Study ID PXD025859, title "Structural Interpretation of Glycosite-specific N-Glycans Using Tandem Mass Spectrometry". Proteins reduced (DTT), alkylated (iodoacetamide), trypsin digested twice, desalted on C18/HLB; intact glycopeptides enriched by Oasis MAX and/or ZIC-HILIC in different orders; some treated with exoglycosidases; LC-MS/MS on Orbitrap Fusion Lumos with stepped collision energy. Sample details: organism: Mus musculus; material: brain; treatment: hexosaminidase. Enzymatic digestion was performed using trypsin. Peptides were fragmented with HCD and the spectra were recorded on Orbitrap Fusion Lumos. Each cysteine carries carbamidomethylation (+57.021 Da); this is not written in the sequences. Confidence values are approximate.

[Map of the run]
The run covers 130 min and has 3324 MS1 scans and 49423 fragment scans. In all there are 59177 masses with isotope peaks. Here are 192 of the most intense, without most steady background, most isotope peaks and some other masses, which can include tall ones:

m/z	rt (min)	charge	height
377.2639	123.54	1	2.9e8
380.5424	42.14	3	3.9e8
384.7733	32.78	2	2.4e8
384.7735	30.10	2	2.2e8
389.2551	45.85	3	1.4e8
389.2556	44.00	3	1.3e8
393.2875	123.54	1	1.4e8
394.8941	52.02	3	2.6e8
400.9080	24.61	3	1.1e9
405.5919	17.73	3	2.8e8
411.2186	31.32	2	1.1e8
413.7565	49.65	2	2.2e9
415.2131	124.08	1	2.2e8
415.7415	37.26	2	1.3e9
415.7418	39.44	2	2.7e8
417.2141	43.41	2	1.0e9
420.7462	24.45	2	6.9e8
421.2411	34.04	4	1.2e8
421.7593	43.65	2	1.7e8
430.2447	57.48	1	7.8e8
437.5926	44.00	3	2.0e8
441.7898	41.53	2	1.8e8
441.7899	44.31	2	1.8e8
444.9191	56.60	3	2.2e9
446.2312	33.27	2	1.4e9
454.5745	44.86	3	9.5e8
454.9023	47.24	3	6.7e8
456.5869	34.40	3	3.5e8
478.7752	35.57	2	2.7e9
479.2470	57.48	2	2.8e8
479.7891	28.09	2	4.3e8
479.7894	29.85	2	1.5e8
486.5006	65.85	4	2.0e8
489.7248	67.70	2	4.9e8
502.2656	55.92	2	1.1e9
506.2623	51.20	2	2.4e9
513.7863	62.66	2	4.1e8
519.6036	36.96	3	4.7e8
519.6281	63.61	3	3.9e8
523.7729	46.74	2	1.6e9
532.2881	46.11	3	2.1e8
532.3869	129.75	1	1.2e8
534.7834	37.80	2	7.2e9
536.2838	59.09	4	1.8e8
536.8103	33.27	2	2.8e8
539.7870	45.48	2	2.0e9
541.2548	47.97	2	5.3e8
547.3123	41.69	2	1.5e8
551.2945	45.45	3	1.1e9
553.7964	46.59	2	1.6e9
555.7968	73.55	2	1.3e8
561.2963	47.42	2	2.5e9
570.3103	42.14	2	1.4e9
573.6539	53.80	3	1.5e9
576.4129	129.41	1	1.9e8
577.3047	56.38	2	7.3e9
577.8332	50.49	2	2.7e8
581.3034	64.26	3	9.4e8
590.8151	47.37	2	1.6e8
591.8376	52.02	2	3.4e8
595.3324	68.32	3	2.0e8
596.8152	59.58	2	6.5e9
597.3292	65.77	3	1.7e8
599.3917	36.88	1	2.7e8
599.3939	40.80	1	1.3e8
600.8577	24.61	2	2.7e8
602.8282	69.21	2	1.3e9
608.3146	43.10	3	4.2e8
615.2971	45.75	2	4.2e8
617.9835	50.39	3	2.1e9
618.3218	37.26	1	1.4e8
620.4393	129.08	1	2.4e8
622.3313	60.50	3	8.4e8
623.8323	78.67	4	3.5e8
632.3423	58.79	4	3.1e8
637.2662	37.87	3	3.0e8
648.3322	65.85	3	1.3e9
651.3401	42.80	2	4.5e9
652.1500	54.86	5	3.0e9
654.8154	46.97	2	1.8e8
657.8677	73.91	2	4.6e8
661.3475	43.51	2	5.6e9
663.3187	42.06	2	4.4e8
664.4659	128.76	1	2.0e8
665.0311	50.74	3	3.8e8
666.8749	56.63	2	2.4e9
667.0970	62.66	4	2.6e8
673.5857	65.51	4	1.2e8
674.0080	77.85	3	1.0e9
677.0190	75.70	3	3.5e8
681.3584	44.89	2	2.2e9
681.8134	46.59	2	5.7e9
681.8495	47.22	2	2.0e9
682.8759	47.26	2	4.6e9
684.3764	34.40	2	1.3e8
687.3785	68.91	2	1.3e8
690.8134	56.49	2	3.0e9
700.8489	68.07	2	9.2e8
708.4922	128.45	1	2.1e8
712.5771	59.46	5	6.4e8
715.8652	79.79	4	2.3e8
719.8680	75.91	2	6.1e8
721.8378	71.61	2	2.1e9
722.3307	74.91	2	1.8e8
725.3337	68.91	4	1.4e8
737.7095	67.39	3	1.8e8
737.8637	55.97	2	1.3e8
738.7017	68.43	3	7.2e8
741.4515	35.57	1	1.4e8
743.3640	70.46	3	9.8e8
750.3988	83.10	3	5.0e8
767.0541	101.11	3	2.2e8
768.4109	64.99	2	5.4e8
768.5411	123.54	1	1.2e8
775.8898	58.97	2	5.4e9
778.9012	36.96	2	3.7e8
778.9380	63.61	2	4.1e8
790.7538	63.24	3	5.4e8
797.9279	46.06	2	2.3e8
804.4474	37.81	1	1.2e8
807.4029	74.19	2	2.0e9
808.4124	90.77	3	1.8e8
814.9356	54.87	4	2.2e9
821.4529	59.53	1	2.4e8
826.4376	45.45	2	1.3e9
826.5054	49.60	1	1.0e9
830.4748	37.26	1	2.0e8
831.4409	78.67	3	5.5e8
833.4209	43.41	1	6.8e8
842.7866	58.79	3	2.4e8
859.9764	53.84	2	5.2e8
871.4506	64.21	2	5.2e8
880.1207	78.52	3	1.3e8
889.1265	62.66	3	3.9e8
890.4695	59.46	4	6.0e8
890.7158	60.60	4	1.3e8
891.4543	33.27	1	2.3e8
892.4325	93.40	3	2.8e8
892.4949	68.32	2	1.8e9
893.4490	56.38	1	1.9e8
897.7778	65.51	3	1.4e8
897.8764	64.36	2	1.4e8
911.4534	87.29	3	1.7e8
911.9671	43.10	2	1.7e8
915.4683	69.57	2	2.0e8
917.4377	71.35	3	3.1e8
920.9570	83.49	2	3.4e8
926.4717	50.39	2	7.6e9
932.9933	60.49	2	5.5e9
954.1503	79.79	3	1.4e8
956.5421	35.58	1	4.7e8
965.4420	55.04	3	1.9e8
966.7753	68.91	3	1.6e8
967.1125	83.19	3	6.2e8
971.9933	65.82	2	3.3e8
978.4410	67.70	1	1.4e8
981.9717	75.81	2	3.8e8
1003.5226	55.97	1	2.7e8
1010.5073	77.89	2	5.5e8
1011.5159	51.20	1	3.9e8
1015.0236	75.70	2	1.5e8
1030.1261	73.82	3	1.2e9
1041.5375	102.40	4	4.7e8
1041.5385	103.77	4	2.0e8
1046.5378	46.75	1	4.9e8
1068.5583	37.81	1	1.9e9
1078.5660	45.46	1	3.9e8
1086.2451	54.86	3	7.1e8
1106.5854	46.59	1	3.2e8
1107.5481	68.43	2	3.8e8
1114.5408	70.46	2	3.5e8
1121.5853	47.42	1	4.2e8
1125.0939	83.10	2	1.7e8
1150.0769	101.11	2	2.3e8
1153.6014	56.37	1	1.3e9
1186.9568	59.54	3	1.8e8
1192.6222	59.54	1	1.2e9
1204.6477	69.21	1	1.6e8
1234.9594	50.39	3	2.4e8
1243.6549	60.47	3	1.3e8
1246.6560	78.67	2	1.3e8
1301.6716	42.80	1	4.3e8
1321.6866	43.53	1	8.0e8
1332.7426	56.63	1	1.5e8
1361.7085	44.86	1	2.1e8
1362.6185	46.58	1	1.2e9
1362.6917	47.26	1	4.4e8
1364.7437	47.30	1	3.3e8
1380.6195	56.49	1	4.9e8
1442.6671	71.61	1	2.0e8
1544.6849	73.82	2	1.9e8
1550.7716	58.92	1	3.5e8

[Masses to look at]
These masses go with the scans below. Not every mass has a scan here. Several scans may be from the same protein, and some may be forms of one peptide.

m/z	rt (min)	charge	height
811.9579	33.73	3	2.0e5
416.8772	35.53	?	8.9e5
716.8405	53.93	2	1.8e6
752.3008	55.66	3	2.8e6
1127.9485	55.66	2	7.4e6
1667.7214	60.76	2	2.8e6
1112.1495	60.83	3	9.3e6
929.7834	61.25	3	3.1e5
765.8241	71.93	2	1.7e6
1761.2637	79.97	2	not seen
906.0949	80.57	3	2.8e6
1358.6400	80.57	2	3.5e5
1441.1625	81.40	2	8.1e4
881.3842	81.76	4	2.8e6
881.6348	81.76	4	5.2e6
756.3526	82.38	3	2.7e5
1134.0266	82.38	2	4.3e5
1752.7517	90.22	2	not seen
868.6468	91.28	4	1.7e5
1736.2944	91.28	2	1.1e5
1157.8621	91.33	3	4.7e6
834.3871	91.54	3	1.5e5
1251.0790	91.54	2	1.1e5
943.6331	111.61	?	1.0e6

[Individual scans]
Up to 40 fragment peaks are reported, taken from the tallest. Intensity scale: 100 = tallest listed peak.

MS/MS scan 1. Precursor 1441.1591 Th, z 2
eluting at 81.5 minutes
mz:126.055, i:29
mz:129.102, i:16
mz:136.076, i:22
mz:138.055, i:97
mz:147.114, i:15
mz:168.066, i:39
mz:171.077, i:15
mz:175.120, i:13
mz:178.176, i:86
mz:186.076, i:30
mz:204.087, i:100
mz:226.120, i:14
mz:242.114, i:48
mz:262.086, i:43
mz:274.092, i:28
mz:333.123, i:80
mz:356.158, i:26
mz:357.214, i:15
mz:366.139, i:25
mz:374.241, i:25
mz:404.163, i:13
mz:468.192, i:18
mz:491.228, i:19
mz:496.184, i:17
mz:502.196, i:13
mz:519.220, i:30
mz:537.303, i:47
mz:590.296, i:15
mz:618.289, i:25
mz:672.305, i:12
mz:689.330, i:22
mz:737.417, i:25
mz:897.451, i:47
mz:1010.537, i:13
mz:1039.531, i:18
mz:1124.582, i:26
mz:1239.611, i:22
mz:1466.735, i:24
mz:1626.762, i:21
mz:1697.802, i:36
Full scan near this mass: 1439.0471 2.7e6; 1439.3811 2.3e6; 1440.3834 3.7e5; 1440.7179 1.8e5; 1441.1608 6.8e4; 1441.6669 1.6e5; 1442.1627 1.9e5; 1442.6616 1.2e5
Fragment matches:
147.114: y1
374.241: y3
537.303: y4
737.417: y6
897.451: y7
1010.537: y8
1124.582: y9
1239.611: y10
1466.735: y13
1626.762: y14
1697.802: y15
262.086: b2
333.123: b3
496.184: b4
129.102: y1-H2O
357.214: y3-NH3
468.192: a4
242.114: internal PSG
356.158: internal PSGN
519.220: internal PSGNY
618.289: internal PSGNYV
136.076: Y immonium
Peptide call: TCAYAPSGNYVACGGLDNICSIYNLK (secure)
From: Guanine nucleotide-binding protein G(I)/G(S)/G(T) subunit beta-1 (Gnb1, P62874) (or a close relative)

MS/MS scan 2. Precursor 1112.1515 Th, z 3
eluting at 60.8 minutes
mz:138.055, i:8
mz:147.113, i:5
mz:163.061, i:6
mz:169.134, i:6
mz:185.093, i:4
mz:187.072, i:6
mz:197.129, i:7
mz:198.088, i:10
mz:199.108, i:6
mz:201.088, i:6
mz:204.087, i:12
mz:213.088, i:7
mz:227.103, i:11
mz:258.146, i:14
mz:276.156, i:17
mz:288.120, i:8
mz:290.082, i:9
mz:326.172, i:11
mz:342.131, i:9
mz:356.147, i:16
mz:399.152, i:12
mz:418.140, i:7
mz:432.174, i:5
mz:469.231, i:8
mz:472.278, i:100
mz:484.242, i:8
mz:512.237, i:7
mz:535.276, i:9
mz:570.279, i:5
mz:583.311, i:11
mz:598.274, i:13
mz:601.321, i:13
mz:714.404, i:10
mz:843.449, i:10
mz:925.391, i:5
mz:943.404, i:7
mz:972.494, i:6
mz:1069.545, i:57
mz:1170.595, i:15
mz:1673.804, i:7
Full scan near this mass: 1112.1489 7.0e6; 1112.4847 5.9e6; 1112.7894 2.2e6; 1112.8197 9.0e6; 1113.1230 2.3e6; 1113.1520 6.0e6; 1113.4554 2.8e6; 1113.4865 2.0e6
Fragment matches:
147.113: y1
276.156: y2
472.278: y4
601.321: y5
714.404: y6
843.449: y7
972.494: y8
1069.545: y9
535.276: y9++
1170.595: y10
432.174: b5
943.404: b10
258.146: y2-H2O
583.311: y5-H2O
198.088: b3-H2O
925.391: b10-H2O
169.134: internal PV-CO
185.093: internal SP
187.072: internal EG
197.129: internal PV
199.108: internal TP
201.088: internal AE
213.088: internal PD
227.103: internal PE
288.120: internal SAE
290.082: internal EC
326.172: internal EPV
342.131: internal PDE
356.147: internal PEE
399.152: internal PDEG
418.140: internal CEQ
469.231: internal PEEL
512.237: internal PDEGI
598.274: internal PEELE
Peptide call: GSAESPDEGITTTEGEGECEQTPEELEPVEK (probable)
From: Microtubule-associated protein 1B (Map1b, P14873)

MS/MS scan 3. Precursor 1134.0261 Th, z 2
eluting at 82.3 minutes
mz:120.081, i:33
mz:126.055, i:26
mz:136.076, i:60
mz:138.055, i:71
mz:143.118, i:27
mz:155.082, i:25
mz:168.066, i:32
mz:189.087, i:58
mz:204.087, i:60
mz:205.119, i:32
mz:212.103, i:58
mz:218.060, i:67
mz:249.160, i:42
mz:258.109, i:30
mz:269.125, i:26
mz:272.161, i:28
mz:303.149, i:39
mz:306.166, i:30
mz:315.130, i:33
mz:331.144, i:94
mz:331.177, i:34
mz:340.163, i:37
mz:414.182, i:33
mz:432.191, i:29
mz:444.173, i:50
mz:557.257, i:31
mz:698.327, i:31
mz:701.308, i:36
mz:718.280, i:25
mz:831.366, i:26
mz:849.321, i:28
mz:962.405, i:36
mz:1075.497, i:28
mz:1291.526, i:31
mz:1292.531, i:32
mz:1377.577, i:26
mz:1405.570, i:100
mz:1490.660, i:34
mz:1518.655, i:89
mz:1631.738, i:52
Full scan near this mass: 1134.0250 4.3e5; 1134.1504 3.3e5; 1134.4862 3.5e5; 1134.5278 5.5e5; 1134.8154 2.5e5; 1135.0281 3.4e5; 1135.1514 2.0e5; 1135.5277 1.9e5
Fragment matches:
205.119: y2
306.166: y3
315.130: b3
444.173: b4
557.257: b5
1291.526: b11
1405.570: b12
1518.655: b13
1631.738: b14
1377.577: a12
1490.660: a13
272.161: internal GIT
331.144: internal ICG
432.191: internal CGIT
136.076: Y immonium
1292.531: b11 13C
Peptide call: ADQELMTYSHDNIICGITSV (secure)
From: Guanine nucleotide-binding protein G(I)/G(S)/G(T) subunit beta-1 (Gnb1, P62874)

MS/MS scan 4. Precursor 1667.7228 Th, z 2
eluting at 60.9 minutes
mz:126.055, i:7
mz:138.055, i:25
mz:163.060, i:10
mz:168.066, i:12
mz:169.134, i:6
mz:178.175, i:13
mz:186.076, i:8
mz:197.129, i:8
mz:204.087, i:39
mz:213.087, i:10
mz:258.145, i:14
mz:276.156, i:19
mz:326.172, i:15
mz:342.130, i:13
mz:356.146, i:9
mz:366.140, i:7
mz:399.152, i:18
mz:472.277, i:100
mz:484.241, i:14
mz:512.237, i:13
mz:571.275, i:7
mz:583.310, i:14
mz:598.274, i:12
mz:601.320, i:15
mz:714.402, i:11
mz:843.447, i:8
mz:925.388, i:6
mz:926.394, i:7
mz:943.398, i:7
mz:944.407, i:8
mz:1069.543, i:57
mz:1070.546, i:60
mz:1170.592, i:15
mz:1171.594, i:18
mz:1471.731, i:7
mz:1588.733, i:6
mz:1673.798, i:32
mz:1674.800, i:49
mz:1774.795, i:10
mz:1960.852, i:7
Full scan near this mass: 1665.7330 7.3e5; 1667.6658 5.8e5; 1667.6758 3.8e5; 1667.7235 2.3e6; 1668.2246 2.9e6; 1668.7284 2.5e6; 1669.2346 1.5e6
Same neutral mass as scan 2, in a different charge state and at about the same time. The peaks in common include scan 2's b10, y2, y4, y5, y6, y7, y9 and y10.
Fragment matches:
276.156: y2
472.277: y4
601.320: y5
714.402: y6
843.447: y7
1069.543: y9
1170.592: y10
943.398: b10
258.145: y2-H2O
583.310: y5-H2O
925.388: b10-H2O
326.172: internal EPV
342.130: internal PDE
356.146: internal PEE
399.152: internal PDEG
512.237: internal PDEGI
598.274: internal PEELE
926.394: b10-H2O 13C
944.407: b10 13C
1070.546: y9 13C
1171.594: y10 13C
Peptide call: GSAESPDEGITTTEGEGECEQTPEELEPVEK (probable)
From: Microtubule-associated protein 1B (Map1b, P14873)

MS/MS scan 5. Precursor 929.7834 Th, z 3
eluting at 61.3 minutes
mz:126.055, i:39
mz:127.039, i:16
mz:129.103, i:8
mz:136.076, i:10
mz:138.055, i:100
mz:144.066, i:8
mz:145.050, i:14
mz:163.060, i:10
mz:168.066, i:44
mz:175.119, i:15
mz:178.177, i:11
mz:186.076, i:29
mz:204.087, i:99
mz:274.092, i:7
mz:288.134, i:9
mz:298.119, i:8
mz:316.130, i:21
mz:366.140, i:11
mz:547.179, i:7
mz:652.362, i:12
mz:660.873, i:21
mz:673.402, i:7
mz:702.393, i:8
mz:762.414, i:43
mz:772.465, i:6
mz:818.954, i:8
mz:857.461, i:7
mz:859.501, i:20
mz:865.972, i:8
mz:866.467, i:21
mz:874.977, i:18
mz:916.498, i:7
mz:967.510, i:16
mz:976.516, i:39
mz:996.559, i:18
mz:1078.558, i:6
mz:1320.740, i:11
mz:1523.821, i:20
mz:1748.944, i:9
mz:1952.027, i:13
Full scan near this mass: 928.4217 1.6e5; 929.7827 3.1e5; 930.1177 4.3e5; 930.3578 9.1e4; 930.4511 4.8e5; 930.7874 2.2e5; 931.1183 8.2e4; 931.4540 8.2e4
Fragment matches:
175.119: y1
673.402: y6
772.465: y7
859.501: y8
996.559: y9
1320.740: y12
660.873: y12++
316.130: b2
652.362: y12-NH3++
298.119: b2-H2O
288.134: a2
138.055: HexNAc fragment oxonium
144.066: HexNAc fragment oxonium
168.066: HexNAc-2H2O oxonium
186.076: HexNAc-H2O oxonium
204.087: HexNAc oxonium
366.140: HexHexNAc oxonium
874.977: Y0++
976.516: Y1++
1748.944: Y0
1952.027: Y1
Peptide call: EWLPLNHSVNSVVVR carrying about 1038 Da of N-glycan of unsettled composition (probable)
From: Attractin (Atrn, Q9WU60)

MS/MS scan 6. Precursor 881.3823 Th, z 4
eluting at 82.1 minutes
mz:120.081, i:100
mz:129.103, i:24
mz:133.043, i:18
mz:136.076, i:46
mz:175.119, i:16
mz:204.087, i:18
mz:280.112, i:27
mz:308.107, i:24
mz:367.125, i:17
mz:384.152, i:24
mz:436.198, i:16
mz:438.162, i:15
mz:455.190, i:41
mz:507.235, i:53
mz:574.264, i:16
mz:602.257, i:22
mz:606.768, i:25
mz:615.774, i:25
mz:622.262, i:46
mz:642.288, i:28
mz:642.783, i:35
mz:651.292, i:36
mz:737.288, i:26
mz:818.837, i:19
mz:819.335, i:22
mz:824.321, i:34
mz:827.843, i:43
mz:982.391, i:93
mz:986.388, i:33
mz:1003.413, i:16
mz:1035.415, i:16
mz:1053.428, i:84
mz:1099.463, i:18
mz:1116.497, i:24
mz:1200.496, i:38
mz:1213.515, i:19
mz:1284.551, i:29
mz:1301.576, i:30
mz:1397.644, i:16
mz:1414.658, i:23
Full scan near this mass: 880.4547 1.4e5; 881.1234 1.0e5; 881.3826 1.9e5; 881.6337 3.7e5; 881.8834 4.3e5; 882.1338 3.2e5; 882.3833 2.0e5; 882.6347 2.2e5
Fragment matches:
175.119: y1
436.198: y3
507.235: y4
622.262: y5
737.288: y6
824.321: y7
982.391: y9
1053.428: y10
1200.496: y11
827.843: y16++
1003.413: b9
1116.497: b10
615.774: b11++
1301.576: b12
651.292: b12++
1414.658: b13
1035.415: y10-H2O
818.837: y16-H2O++
819.335: y16-NH3++
986.388: b9-NH3
1099.463: b10-NH3
1213.515: b11-NH3
606.768: b11-H2O++
1284.551: b12-NH3
642.288: b12-H2O++
642.783: b12-NH3++
1397.644: b13-NH3
280.112: internal CF-CO
308.107: internal CF
384.152: internal PN[Deamidated]GN
455.190: internal PN[Deamidated]GNA
602.257: internal PN[Deamidated]GNAF
120.081: F immonium
133.043: C(cam) immonium
Peptide call: QTFTGHESDINAICFFPN[Deamidated]GNAFATGSDDATCR (favoured) / QTFTGHESDINAICFFPNGN[Deamidated]AFATGSDDATCR (outside chance)
The doubt is over which residue is modified.
From: Guanine nucleotide-binding protein G(I)/G(S)/G(T) subunit beta-1 (Gnb1, P62874)

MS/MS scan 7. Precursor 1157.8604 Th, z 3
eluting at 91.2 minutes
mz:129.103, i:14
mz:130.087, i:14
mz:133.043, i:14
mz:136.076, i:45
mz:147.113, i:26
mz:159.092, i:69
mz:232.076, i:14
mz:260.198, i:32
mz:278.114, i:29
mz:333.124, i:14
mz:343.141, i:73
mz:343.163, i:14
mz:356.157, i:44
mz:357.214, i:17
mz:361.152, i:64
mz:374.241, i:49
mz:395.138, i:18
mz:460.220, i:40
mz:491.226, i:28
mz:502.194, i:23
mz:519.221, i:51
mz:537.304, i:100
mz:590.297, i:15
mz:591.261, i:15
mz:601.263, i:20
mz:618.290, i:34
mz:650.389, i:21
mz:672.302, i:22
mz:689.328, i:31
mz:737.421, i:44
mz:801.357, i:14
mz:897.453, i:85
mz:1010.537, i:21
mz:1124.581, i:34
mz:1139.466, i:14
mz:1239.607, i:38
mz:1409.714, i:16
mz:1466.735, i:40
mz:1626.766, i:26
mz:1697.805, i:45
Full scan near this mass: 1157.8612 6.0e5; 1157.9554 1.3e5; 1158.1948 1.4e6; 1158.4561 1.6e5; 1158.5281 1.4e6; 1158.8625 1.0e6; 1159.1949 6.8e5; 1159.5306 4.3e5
Against scan 1, the neutral mass is about 590.26 Da heavier. Recurring here: that scan's y6, y7, y8, y9, y10, y13, y14 and y15.
Fragment matches:
147.113: y1
260.198: y2
374.241: y3
537.304: y4
650.389: y5
737.421: y6
897.453: y7
1010.537: y8
1124.581: y9
1239.607: y10
1409.714: y12
1466.735: y13
1626.766: y14
1697.805: y15
361.152: b3
460.220: b4
591.261: b5
129.103: y1-H2O
130.087: y1-NH3
357.214: y3-NH3
343.141: b3-H2O
1139.466: b10-H2O
232.076: internal CA
278.114: internal NY
333.124: internal TCA
343.163: internal LDN
356.157: internal PSGN
395.138: internal CAY
519.221: internal PSGNY
618.290: internal PSGNYV
133.043: C(cam) immonium
136.076: Y immonium
159.092: W immonium
Peptide call: SSWVMTCAYAPSGNYVACGGLDNICSIYNLK (secure)
From: Guanine nucleotide-binding protein G(I)/G(S)/G(T) subunit beta-1 (Gnb1, P62874) (or a close relative)

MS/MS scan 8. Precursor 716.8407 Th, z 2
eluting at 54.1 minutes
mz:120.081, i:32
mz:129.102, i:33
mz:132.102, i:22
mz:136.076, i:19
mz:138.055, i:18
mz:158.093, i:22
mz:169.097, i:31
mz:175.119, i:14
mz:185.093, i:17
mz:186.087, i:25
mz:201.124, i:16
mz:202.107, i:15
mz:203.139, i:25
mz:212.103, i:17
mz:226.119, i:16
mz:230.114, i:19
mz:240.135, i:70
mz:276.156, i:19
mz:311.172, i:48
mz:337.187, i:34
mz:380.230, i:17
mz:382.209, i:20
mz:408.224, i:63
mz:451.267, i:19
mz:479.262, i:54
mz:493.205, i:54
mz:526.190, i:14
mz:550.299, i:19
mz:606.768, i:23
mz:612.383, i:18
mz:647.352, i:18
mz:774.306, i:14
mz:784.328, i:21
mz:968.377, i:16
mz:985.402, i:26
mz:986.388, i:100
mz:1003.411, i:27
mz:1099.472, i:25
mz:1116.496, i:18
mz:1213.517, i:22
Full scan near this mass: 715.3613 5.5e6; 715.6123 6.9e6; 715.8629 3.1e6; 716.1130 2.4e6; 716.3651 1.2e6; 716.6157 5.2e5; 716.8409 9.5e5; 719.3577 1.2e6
Fragment matches:
132.102: y1
203.139: y2
230.114: b2
1003.411: b9
1116.496: b10
212.103: b2-H2O
784.328: b7-NH3
985.402: b9-H2O
986.388: b9-NH3
493.205: b9-H2O++
1099.472: b10-NH3
1213.517: b11-NH3
606.768: b11-H2O++
120.081: F immonium
Peptide call: QTFTGHESDINAI (probable)
From: Guanine nucleotide-binding protein G(I)/G(S)/G(T) subunit beta-1 (Gnb1, P62874) (or a close relative)

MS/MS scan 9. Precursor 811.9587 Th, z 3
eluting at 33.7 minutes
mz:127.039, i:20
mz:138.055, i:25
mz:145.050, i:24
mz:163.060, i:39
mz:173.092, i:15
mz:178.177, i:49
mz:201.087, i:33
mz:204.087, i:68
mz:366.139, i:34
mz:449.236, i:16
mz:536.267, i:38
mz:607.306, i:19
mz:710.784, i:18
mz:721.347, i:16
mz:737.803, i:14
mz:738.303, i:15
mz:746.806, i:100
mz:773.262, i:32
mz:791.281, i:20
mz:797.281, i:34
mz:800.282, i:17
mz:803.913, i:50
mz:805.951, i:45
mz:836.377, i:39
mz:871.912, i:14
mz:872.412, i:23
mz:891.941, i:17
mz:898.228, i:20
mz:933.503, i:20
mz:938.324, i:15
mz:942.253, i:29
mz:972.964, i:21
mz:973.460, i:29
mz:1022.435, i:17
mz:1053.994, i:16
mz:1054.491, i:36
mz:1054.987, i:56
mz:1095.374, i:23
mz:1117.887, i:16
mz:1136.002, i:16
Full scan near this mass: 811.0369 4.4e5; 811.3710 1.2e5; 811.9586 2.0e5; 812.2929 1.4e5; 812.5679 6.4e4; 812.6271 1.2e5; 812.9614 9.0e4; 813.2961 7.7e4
Fragment matches:
449.236: y5
536.267: y6
607.306: y7
721.347: y8
836.377: y9
1022.435: y11
746.806: y15++
201.087: b2
942.253: b8
737.803: y15-H2O++
173.092: a2
805.951: prec-H2O+++
738.303: y15-H2O++ 13C
Peptide call: AETEEAEEPEEDGEDNASGSASK plus an iron(III) ion in place of three protons (+52.911 Da), site not determined (uncertain)
From: Microtubule-associated protein 1B (Map1b, P14873), if the peptide is right

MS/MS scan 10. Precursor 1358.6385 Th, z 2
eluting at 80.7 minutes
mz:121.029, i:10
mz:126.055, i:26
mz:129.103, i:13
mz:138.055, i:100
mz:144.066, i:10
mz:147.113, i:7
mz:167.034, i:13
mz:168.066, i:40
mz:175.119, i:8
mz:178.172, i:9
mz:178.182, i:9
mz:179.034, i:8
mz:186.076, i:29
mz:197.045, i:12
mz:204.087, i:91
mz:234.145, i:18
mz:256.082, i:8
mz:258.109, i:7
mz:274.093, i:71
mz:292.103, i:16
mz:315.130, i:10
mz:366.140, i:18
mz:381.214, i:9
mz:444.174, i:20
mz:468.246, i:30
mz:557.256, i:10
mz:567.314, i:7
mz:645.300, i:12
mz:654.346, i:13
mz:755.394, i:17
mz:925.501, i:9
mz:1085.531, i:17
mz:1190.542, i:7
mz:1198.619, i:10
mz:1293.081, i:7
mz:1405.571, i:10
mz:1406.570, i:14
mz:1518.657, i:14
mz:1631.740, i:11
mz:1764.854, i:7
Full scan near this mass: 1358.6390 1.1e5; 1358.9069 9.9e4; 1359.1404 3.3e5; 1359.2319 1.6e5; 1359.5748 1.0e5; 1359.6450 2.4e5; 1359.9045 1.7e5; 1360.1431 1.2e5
Compared with scan 3, this peptide measures about 449.22 Da heavier. Recurring here: scan 3's b3, b4, b5, b12, b13 and b14. Shifted by that mass: that scan's y2 to 654.346 (y6 here), y3 to 755.394 (y7 here).
Fragment matches:
147.113: y1
234.145: y2
381.214: y3
468.246: y4
567.314: y5
654.346: y6
755.394: y7
925.501: y9
1085.531: y10
1198.619: y11
1764.854: y16
315.130: b3
444.174: b4
557.256: b5
1405.571: b12
1518.657: b13
1631.740: b14
129.103: y1-H2O
1406.570: b12 13C
Peptide call: ADQELMTYSHDNIICGITSVSFSK (secure)
From: Guanine nucleotide-binding protein G(I)/G(S)/G(T) subunit beta-1 (Gnb1, P62874)

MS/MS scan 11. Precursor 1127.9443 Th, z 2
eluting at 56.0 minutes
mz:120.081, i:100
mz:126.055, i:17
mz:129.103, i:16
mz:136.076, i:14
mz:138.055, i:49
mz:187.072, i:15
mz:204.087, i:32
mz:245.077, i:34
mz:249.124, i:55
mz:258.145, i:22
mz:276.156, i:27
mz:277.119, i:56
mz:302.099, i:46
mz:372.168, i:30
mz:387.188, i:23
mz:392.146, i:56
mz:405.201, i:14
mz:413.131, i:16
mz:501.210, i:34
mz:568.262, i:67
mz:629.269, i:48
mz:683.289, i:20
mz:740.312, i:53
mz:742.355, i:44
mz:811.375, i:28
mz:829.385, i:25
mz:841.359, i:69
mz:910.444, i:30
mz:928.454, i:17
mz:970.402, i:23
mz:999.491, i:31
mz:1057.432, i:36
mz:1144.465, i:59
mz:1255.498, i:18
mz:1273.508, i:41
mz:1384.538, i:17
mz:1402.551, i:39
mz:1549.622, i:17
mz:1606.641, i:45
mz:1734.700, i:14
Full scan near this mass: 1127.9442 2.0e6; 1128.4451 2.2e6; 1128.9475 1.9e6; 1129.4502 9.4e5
Fragment matches:
276.156: y2
405.201: y3
568.262: y4
683.289: y5
740.312: y6
841.359: y7
970.402: y8
1057.432: y9
1144.465: y10
1273.508: y11
1402.551: y12
1549.622: y13
1606.641: y14
1734.700: y16
277.119: b2
392.146: b3
129.103: y1-H2O
258.145: y2-H2O
387.188: y3-H2O
1255.498: y11-H2O
1384.538: y12-H2O
249.124: a2
187.072: internal EG
245.077: internal ED
302.099: internal DEG
120.081: F immonium
136.076: Y immonium
Peptide call: FEDEGAGFEESSETGDYEEK (secure)
From: Microtubule-associated protein 1B (Map1b, P14873)

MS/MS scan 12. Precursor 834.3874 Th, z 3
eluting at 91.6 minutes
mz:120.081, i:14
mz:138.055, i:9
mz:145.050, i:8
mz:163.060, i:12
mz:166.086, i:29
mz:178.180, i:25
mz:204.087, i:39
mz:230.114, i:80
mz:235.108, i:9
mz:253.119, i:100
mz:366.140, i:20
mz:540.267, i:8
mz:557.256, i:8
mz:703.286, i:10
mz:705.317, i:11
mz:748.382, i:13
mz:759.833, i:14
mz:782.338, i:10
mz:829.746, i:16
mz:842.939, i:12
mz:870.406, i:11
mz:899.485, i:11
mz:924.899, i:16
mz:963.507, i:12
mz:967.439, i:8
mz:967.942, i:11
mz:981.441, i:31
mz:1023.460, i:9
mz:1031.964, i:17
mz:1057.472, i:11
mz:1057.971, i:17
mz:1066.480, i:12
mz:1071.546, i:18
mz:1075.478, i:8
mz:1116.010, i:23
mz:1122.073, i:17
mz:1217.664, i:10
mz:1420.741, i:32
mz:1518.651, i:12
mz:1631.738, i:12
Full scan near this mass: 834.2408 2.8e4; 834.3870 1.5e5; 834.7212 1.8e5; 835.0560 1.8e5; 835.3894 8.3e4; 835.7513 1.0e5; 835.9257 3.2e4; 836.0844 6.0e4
Against scan 10, the neutral mass is about 215.12 Da lighter. The peaks in common include scan 10's b5, b13 and b14. Shifted by that mass: that scan's y3 to 166.086 (y1 here), y4 to 253.119 (y2 here), y7 to 540.267 (y5 here), y10 to 870.406 (y8 here).
Fragment matches:
166.086: y1
253.119: y2
540.267: y5
870.406: y8
557.256: b5
703.286: b12++
1518.651: b13
759.833: b13++
1631.738: b14
924.899: b16++
981.441: b17++
1031.964: b18++
1075.478: b19++
235.108: y2-H2O
1023.460: b18-NH3++
1066.480: b19-H2O++
1116.010: b20-H2O++
120.081: F immonium
Peptide call: ADQELMTYSHDNIICGITSVSF (probable)
From: Guanine nucleotide-binding protein G(I)/G(S)/G(T) subunit beta-1 (Gnb1, P62874)

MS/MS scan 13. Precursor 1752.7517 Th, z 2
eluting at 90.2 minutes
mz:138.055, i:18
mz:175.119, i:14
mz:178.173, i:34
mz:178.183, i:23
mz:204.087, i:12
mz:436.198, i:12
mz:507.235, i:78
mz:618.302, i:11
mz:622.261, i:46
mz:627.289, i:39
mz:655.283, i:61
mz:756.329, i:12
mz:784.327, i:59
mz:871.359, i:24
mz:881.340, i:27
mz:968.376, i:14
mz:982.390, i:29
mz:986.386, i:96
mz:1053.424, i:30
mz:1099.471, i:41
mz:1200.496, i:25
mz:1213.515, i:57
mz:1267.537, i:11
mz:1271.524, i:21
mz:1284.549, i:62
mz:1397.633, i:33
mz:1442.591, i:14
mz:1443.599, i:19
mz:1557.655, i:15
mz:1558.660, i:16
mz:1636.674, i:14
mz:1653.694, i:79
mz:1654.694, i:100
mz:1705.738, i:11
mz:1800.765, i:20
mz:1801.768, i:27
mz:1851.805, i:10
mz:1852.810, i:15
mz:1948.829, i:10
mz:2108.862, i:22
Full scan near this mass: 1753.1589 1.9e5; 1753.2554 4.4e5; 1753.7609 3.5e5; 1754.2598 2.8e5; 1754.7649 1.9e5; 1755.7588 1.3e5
Fragment matches:
175.119: y1
436.198: y3
507.235: y4
622.261: y5
881.340: y8
982.390: y9
1053.424: y10
1200.496: y11
1271.524: y12
1442.591: y14
1653.694: y16
1800.765: y17
655.283: b6
784.327: b7
871.359: b8
986.386: b9
1099.471: b10
1213.515: b11
1284.549: b12
1397.633: b13
1557.655: b14
1851.805: b16
1636.674: y16-NH3
968.376: b9-H2O
627.289: a6
756.329: a7
1443.599: y14 13C
1558.660: b14 13C
1654.694: y16 13C
1801.768: y17 13C
1852.810: b16 13C
Peptide call: [Gln->pyro-Glu]-QTFTGHESDINAICFFPNGNAFATGSDDATCR (secure)
From: Guanine nucleotide-binding protein G(I)/G(S)/G(T) subunit beta-1 (Gnb1, P62874)

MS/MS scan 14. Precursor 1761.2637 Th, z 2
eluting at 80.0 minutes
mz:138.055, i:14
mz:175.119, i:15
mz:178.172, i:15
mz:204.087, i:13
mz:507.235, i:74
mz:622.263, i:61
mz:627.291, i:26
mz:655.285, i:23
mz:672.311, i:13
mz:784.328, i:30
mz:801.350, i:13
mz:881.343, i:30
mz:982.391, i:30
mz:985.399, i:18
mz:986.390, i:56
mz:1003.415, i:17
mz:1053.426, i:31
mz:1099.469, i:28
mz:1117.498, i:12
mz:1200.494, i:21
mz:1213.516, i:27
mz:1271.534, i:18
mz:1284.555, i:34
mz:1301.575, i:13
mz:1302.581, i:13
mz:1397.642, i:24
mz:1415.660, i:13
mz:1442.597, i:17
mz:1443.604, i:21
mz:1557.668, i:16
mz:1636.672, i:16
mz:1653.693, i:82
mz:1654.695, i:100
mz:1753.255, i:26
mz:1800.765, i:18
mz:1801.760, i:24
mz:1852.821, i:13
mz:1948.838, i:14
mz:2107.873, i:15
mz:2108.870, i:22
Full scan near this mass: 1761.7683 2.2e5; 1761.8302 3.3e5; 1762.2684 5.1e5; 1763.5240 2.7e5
Relative to scan 13, the neutral mass is about 17.02 Da heavier. The peaks in common include that scan's y8, y9, y10, y11, y12, y14, y16 and y17. Moved by the same mass: scan 13's b6 to 672.311, b7 to 801.350, b9 to 1003.415, b12 to 1301.575.
Fragment matches:
175.119: y1
507.235: y4
622.263: y5
881.343: y8
982.391: y9
1053.426: y10
1200.494: y11
1271.534: y12
1442.597: y14
1653.693: y16
1800.765: y17
2107.873: y19
672.311: b6
801.350: b7
1003.415: b9
1301.575: b12
1636.672: y16-NH3
655.285: b6-NH3
784.328: b7-NH3
985.399: b9-H2O
986.390: b9-NH3
1099.469: b10-NH3
1213.516: b11-NH3
1284.555: b12-NH3
1397.642: b13-NH3
1557.668: b14-NH3
1302.581: b12 13C
1443.604: y14 13C
1654.695: y16 13C
1801.760: y17 13C
2108.870: y19 13C
Peptide call: QTFTGHESDINAICFFPNGNAFATGSDDATCR (secure)
From: Guanine nucleotide-binding protein G(I)/G(S)/G(T) subunit beta-1 (Gnb1, P62874)

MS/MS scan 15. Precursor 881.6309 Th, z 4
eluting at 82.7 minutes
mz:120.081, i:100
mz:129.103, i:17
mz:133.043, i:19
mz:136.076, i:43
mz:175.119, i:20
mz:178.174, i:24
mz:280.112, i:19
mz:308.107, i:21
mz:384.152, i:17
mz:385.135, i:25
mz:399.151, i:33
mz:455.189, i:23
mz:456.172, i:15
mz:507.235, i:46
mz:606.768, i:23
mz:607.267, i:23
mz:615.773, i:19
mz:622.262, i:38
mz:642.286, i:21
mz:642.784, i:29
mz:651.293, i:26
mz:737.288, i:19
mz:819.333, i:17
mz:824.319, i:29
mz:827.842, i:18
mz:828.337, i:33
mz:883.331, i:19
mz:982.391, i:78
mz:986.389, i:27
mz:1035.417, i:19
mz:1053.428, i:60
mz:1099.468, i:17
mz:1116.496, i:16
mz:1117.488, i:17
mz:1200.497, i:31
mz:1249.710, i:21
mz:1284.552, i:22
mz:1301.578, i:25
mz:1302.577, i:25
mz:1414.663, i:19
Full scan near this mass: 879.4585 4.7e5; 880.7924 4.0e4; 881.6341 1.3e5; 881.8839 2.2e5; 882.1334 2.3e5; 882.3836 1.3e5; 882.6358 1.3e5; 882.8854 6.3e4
Fragment matches:
175.119: y1
507.235: y4
622.262: y5
737.288: y6
824.319: y7
982.391: y9
1053.428: y10
1200.497: y11
827.842: y16++
1116.496: b10
615.773: b11++
1301.578: b12
651.293: b12++
1414.663: b13
1035.417: y10-H2O
819.333: y16-NH3++
986.389: b9-NH3
1099.468: b10-NH3
606.768: b11-H2O++
1284.552: b12-NH3
642.286: b12-H2O++
642.784: b12-NH3++
1117.488: b20-H2O++
280.112: internal CF-CO
308.107: internal CF
384.152: internal PN[Deamidated]GN
455.189: internal PN[Deamidated]GNA
120.081: F immonium
133.043: C(cam) immonium
607.267: b11-H2O++ 13C
828.337: y16++ 13C
1302.577: b12 13C
Peptide call: QTFTGHESDINAICFFPN[Deamidated]GNAFATGSDDATCR isolated at M+1 (uncertain) / QTFTGHESDINAICFFPN[Deamidated]GN[Deamidated]AFATGSDDATCR (outside chance) / QTFTGHESDINAICFFPNGN[Deamidated]AFATGSDDATCR isolated at M+1 (outside chance)
A deamidated peptide is hard to tell from a heavier isotope of the unmodified one.
From: Guanine nucleotide-binding protein G(I)/G(S)/G(T) subunit beta-1 (Gnb1, P62874)

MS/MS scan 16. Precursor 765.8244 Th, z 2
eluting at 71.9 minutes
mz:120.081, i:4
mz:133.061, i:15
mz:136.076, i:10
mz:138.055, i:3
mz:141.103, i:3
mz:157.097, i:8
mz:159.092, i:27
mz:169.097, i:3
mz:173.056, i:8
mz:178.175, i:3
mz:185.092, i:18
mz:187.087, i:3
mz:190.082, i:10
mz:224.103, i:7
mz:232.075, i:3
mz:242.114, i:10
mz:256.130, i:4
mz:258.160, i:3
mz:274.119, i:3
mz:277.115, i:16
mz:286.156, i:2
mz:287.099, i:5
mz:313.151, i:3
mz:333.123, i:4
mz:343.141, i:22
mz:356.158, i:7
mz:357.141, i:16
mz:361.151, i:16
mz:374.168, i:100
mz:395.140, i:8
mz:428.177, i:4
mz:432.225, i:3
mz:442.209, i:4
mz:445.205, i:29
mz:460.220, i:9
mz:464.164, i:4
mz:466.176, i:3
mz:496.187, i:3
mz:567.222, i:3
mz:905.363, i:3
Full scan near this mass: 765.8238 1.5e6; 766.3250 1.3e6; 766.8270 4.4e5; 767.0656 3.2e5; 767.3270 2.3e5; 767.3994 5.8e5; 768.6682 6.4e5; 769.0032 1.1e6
Fragment matches:
133.061: y1
190.082: y2
277.115: y3
374.168: y4
445.205: y5
361.151: b3
460.220: b4
173.056: y2-NH3
356.158: y4-H2O
357.141: y4-NH3
428.177: y5-NH3
343.141: b3-H2O
442.209: b4-H2O
905.363: b8-H2O
432.225: a4
141.103: internal AP-CO
157.097: internal PS-CO
169.097: internal AP
185.092: internal PS
224.103: internal PSG-H2O
232.075: internal CA
242.114: internal PSG
256.130: internal APS
258.160: internal WV-CO
274.119: internal SW
286.156: internal WV
313.151: internal APSG
333.123: internal TCA
395.140: internal CAY
464.164: internal MTCA
466.176: internal CAYA
496.187: internal TCAY
136.076: Y immonium
159.092: W immonium
Peptide call: SSWVMTCAYAPSGN (secure)
From: Guanine nucleotide-binding protein G(I)/G(S)/G(T) subunit beta-1 (Gnb1, P62874) (or a close relative)

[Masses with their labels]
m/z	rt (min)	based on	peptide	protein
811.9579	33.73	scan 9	AETEEAEEPEEDGEDNASGSASK with an iron(III) ion in place of three protons (+52.911 Da) (unlocalised) (only a guess)	Map1b, if the peptide is right
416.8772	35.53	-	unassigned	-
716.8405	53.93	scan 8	QTFTGHESDINAI	Gnb1 (or a close relative)
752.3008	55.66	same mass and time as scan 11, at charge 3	FEDEGAGFEESSETGDYEEK	Map1b
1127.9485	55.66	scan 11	FEDEGAGFEESSETGDYEEK	Map1b
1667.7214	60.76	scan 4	GSAESPDEGITTTEGEGECEQTPEELEPVEK	Map1b
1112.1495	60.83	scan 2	GSAESPDEGITTTEGEGECEQTPEELEPVEK	Map1b
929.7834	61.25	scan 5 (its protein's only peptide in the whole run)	EWLPLNHSVNSVVVR with an N-glycan of about 1038 Da, composition not settled	Atrn (rests on one peptide)
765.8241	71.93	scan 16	SSWVMTCAYAPSGN	Gnb1 (or a close relative)
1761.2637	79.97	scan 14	QTFTGHESDINAICFFPNGNAFATGSDDATCR	Gnb1
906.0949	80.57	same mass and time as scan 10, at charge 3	ADQELMTYSHDNIICGITSVSFSK	Gnb1
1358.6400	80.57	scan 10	ADQELMTYSHDNIICGITSVSFSK	Gnb1
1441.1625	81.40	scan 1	TCAYAPSGNYVACGGLDNICSIYNLK	Gnb1 (or a close relative)
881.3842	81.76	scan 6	QTFTGHESDINAICFFPN[Deamidated]GNAFATGSDDATCR (site uncertain)	Gnb1
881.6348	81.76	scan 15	QTFTGHESDINAICFFPN[Deamidated]GNAFATGSDDATCR isolated at M+1 (uncertain)	Gnb1
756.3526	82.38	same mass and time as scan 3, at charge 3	ADQELMTYSHDNIICGITSV	Gnb1
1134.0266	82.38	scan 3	ADQELMTYSHDNIICGITSV	Gnb1
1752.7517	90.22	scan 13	[Gln->pyro-Glu]-QTFTGHESDINAICFFPNGNAFATGSDDATCR	Gnb1
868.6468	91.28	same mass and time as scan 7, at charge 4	SSWVMTCAYAPSGNYVACGGLDNICSIYNLK	Gnb1 (or a close relative)
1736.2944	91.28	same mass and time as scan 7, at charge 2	SSWVMTCAYAPSGNYVACGGLDNICSIYNLK	Gnb1 (or a close relative)
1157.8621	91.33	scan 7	SSWVMTCAYAPSGNYVACGGLDNICSIYNLK	Gnb1 (or a close relative)
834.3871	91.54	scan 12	ADQELMTYSHDNIICGITSVSF	Gnb1
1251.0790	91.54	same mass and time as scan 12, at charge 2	ADQELMTYSHDNIICGITSVSF	Gnb1
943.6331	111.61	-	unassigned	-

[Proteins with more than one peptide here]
- Scans 1, 3, 6, 7, 8, 10, 12, 13, 14, 15 and 16: 8 peptides of Guanine nucleotide-binding protein G(I)/G(S)/G(T) subunit beta-1 (Gnb1, P62874). These scans cover residues 97-127, 220-251 and 257-280 of its 340 residues. 4 of the peptides could also come from a close relative.
- Scans 2, 4 and 11: 2 peptides of Microtubule-associated protein 1B (Map1b, P14873). These scans cover residues 884-914 and 923-942 of its 2464 residues. Scan 9 may belong here too.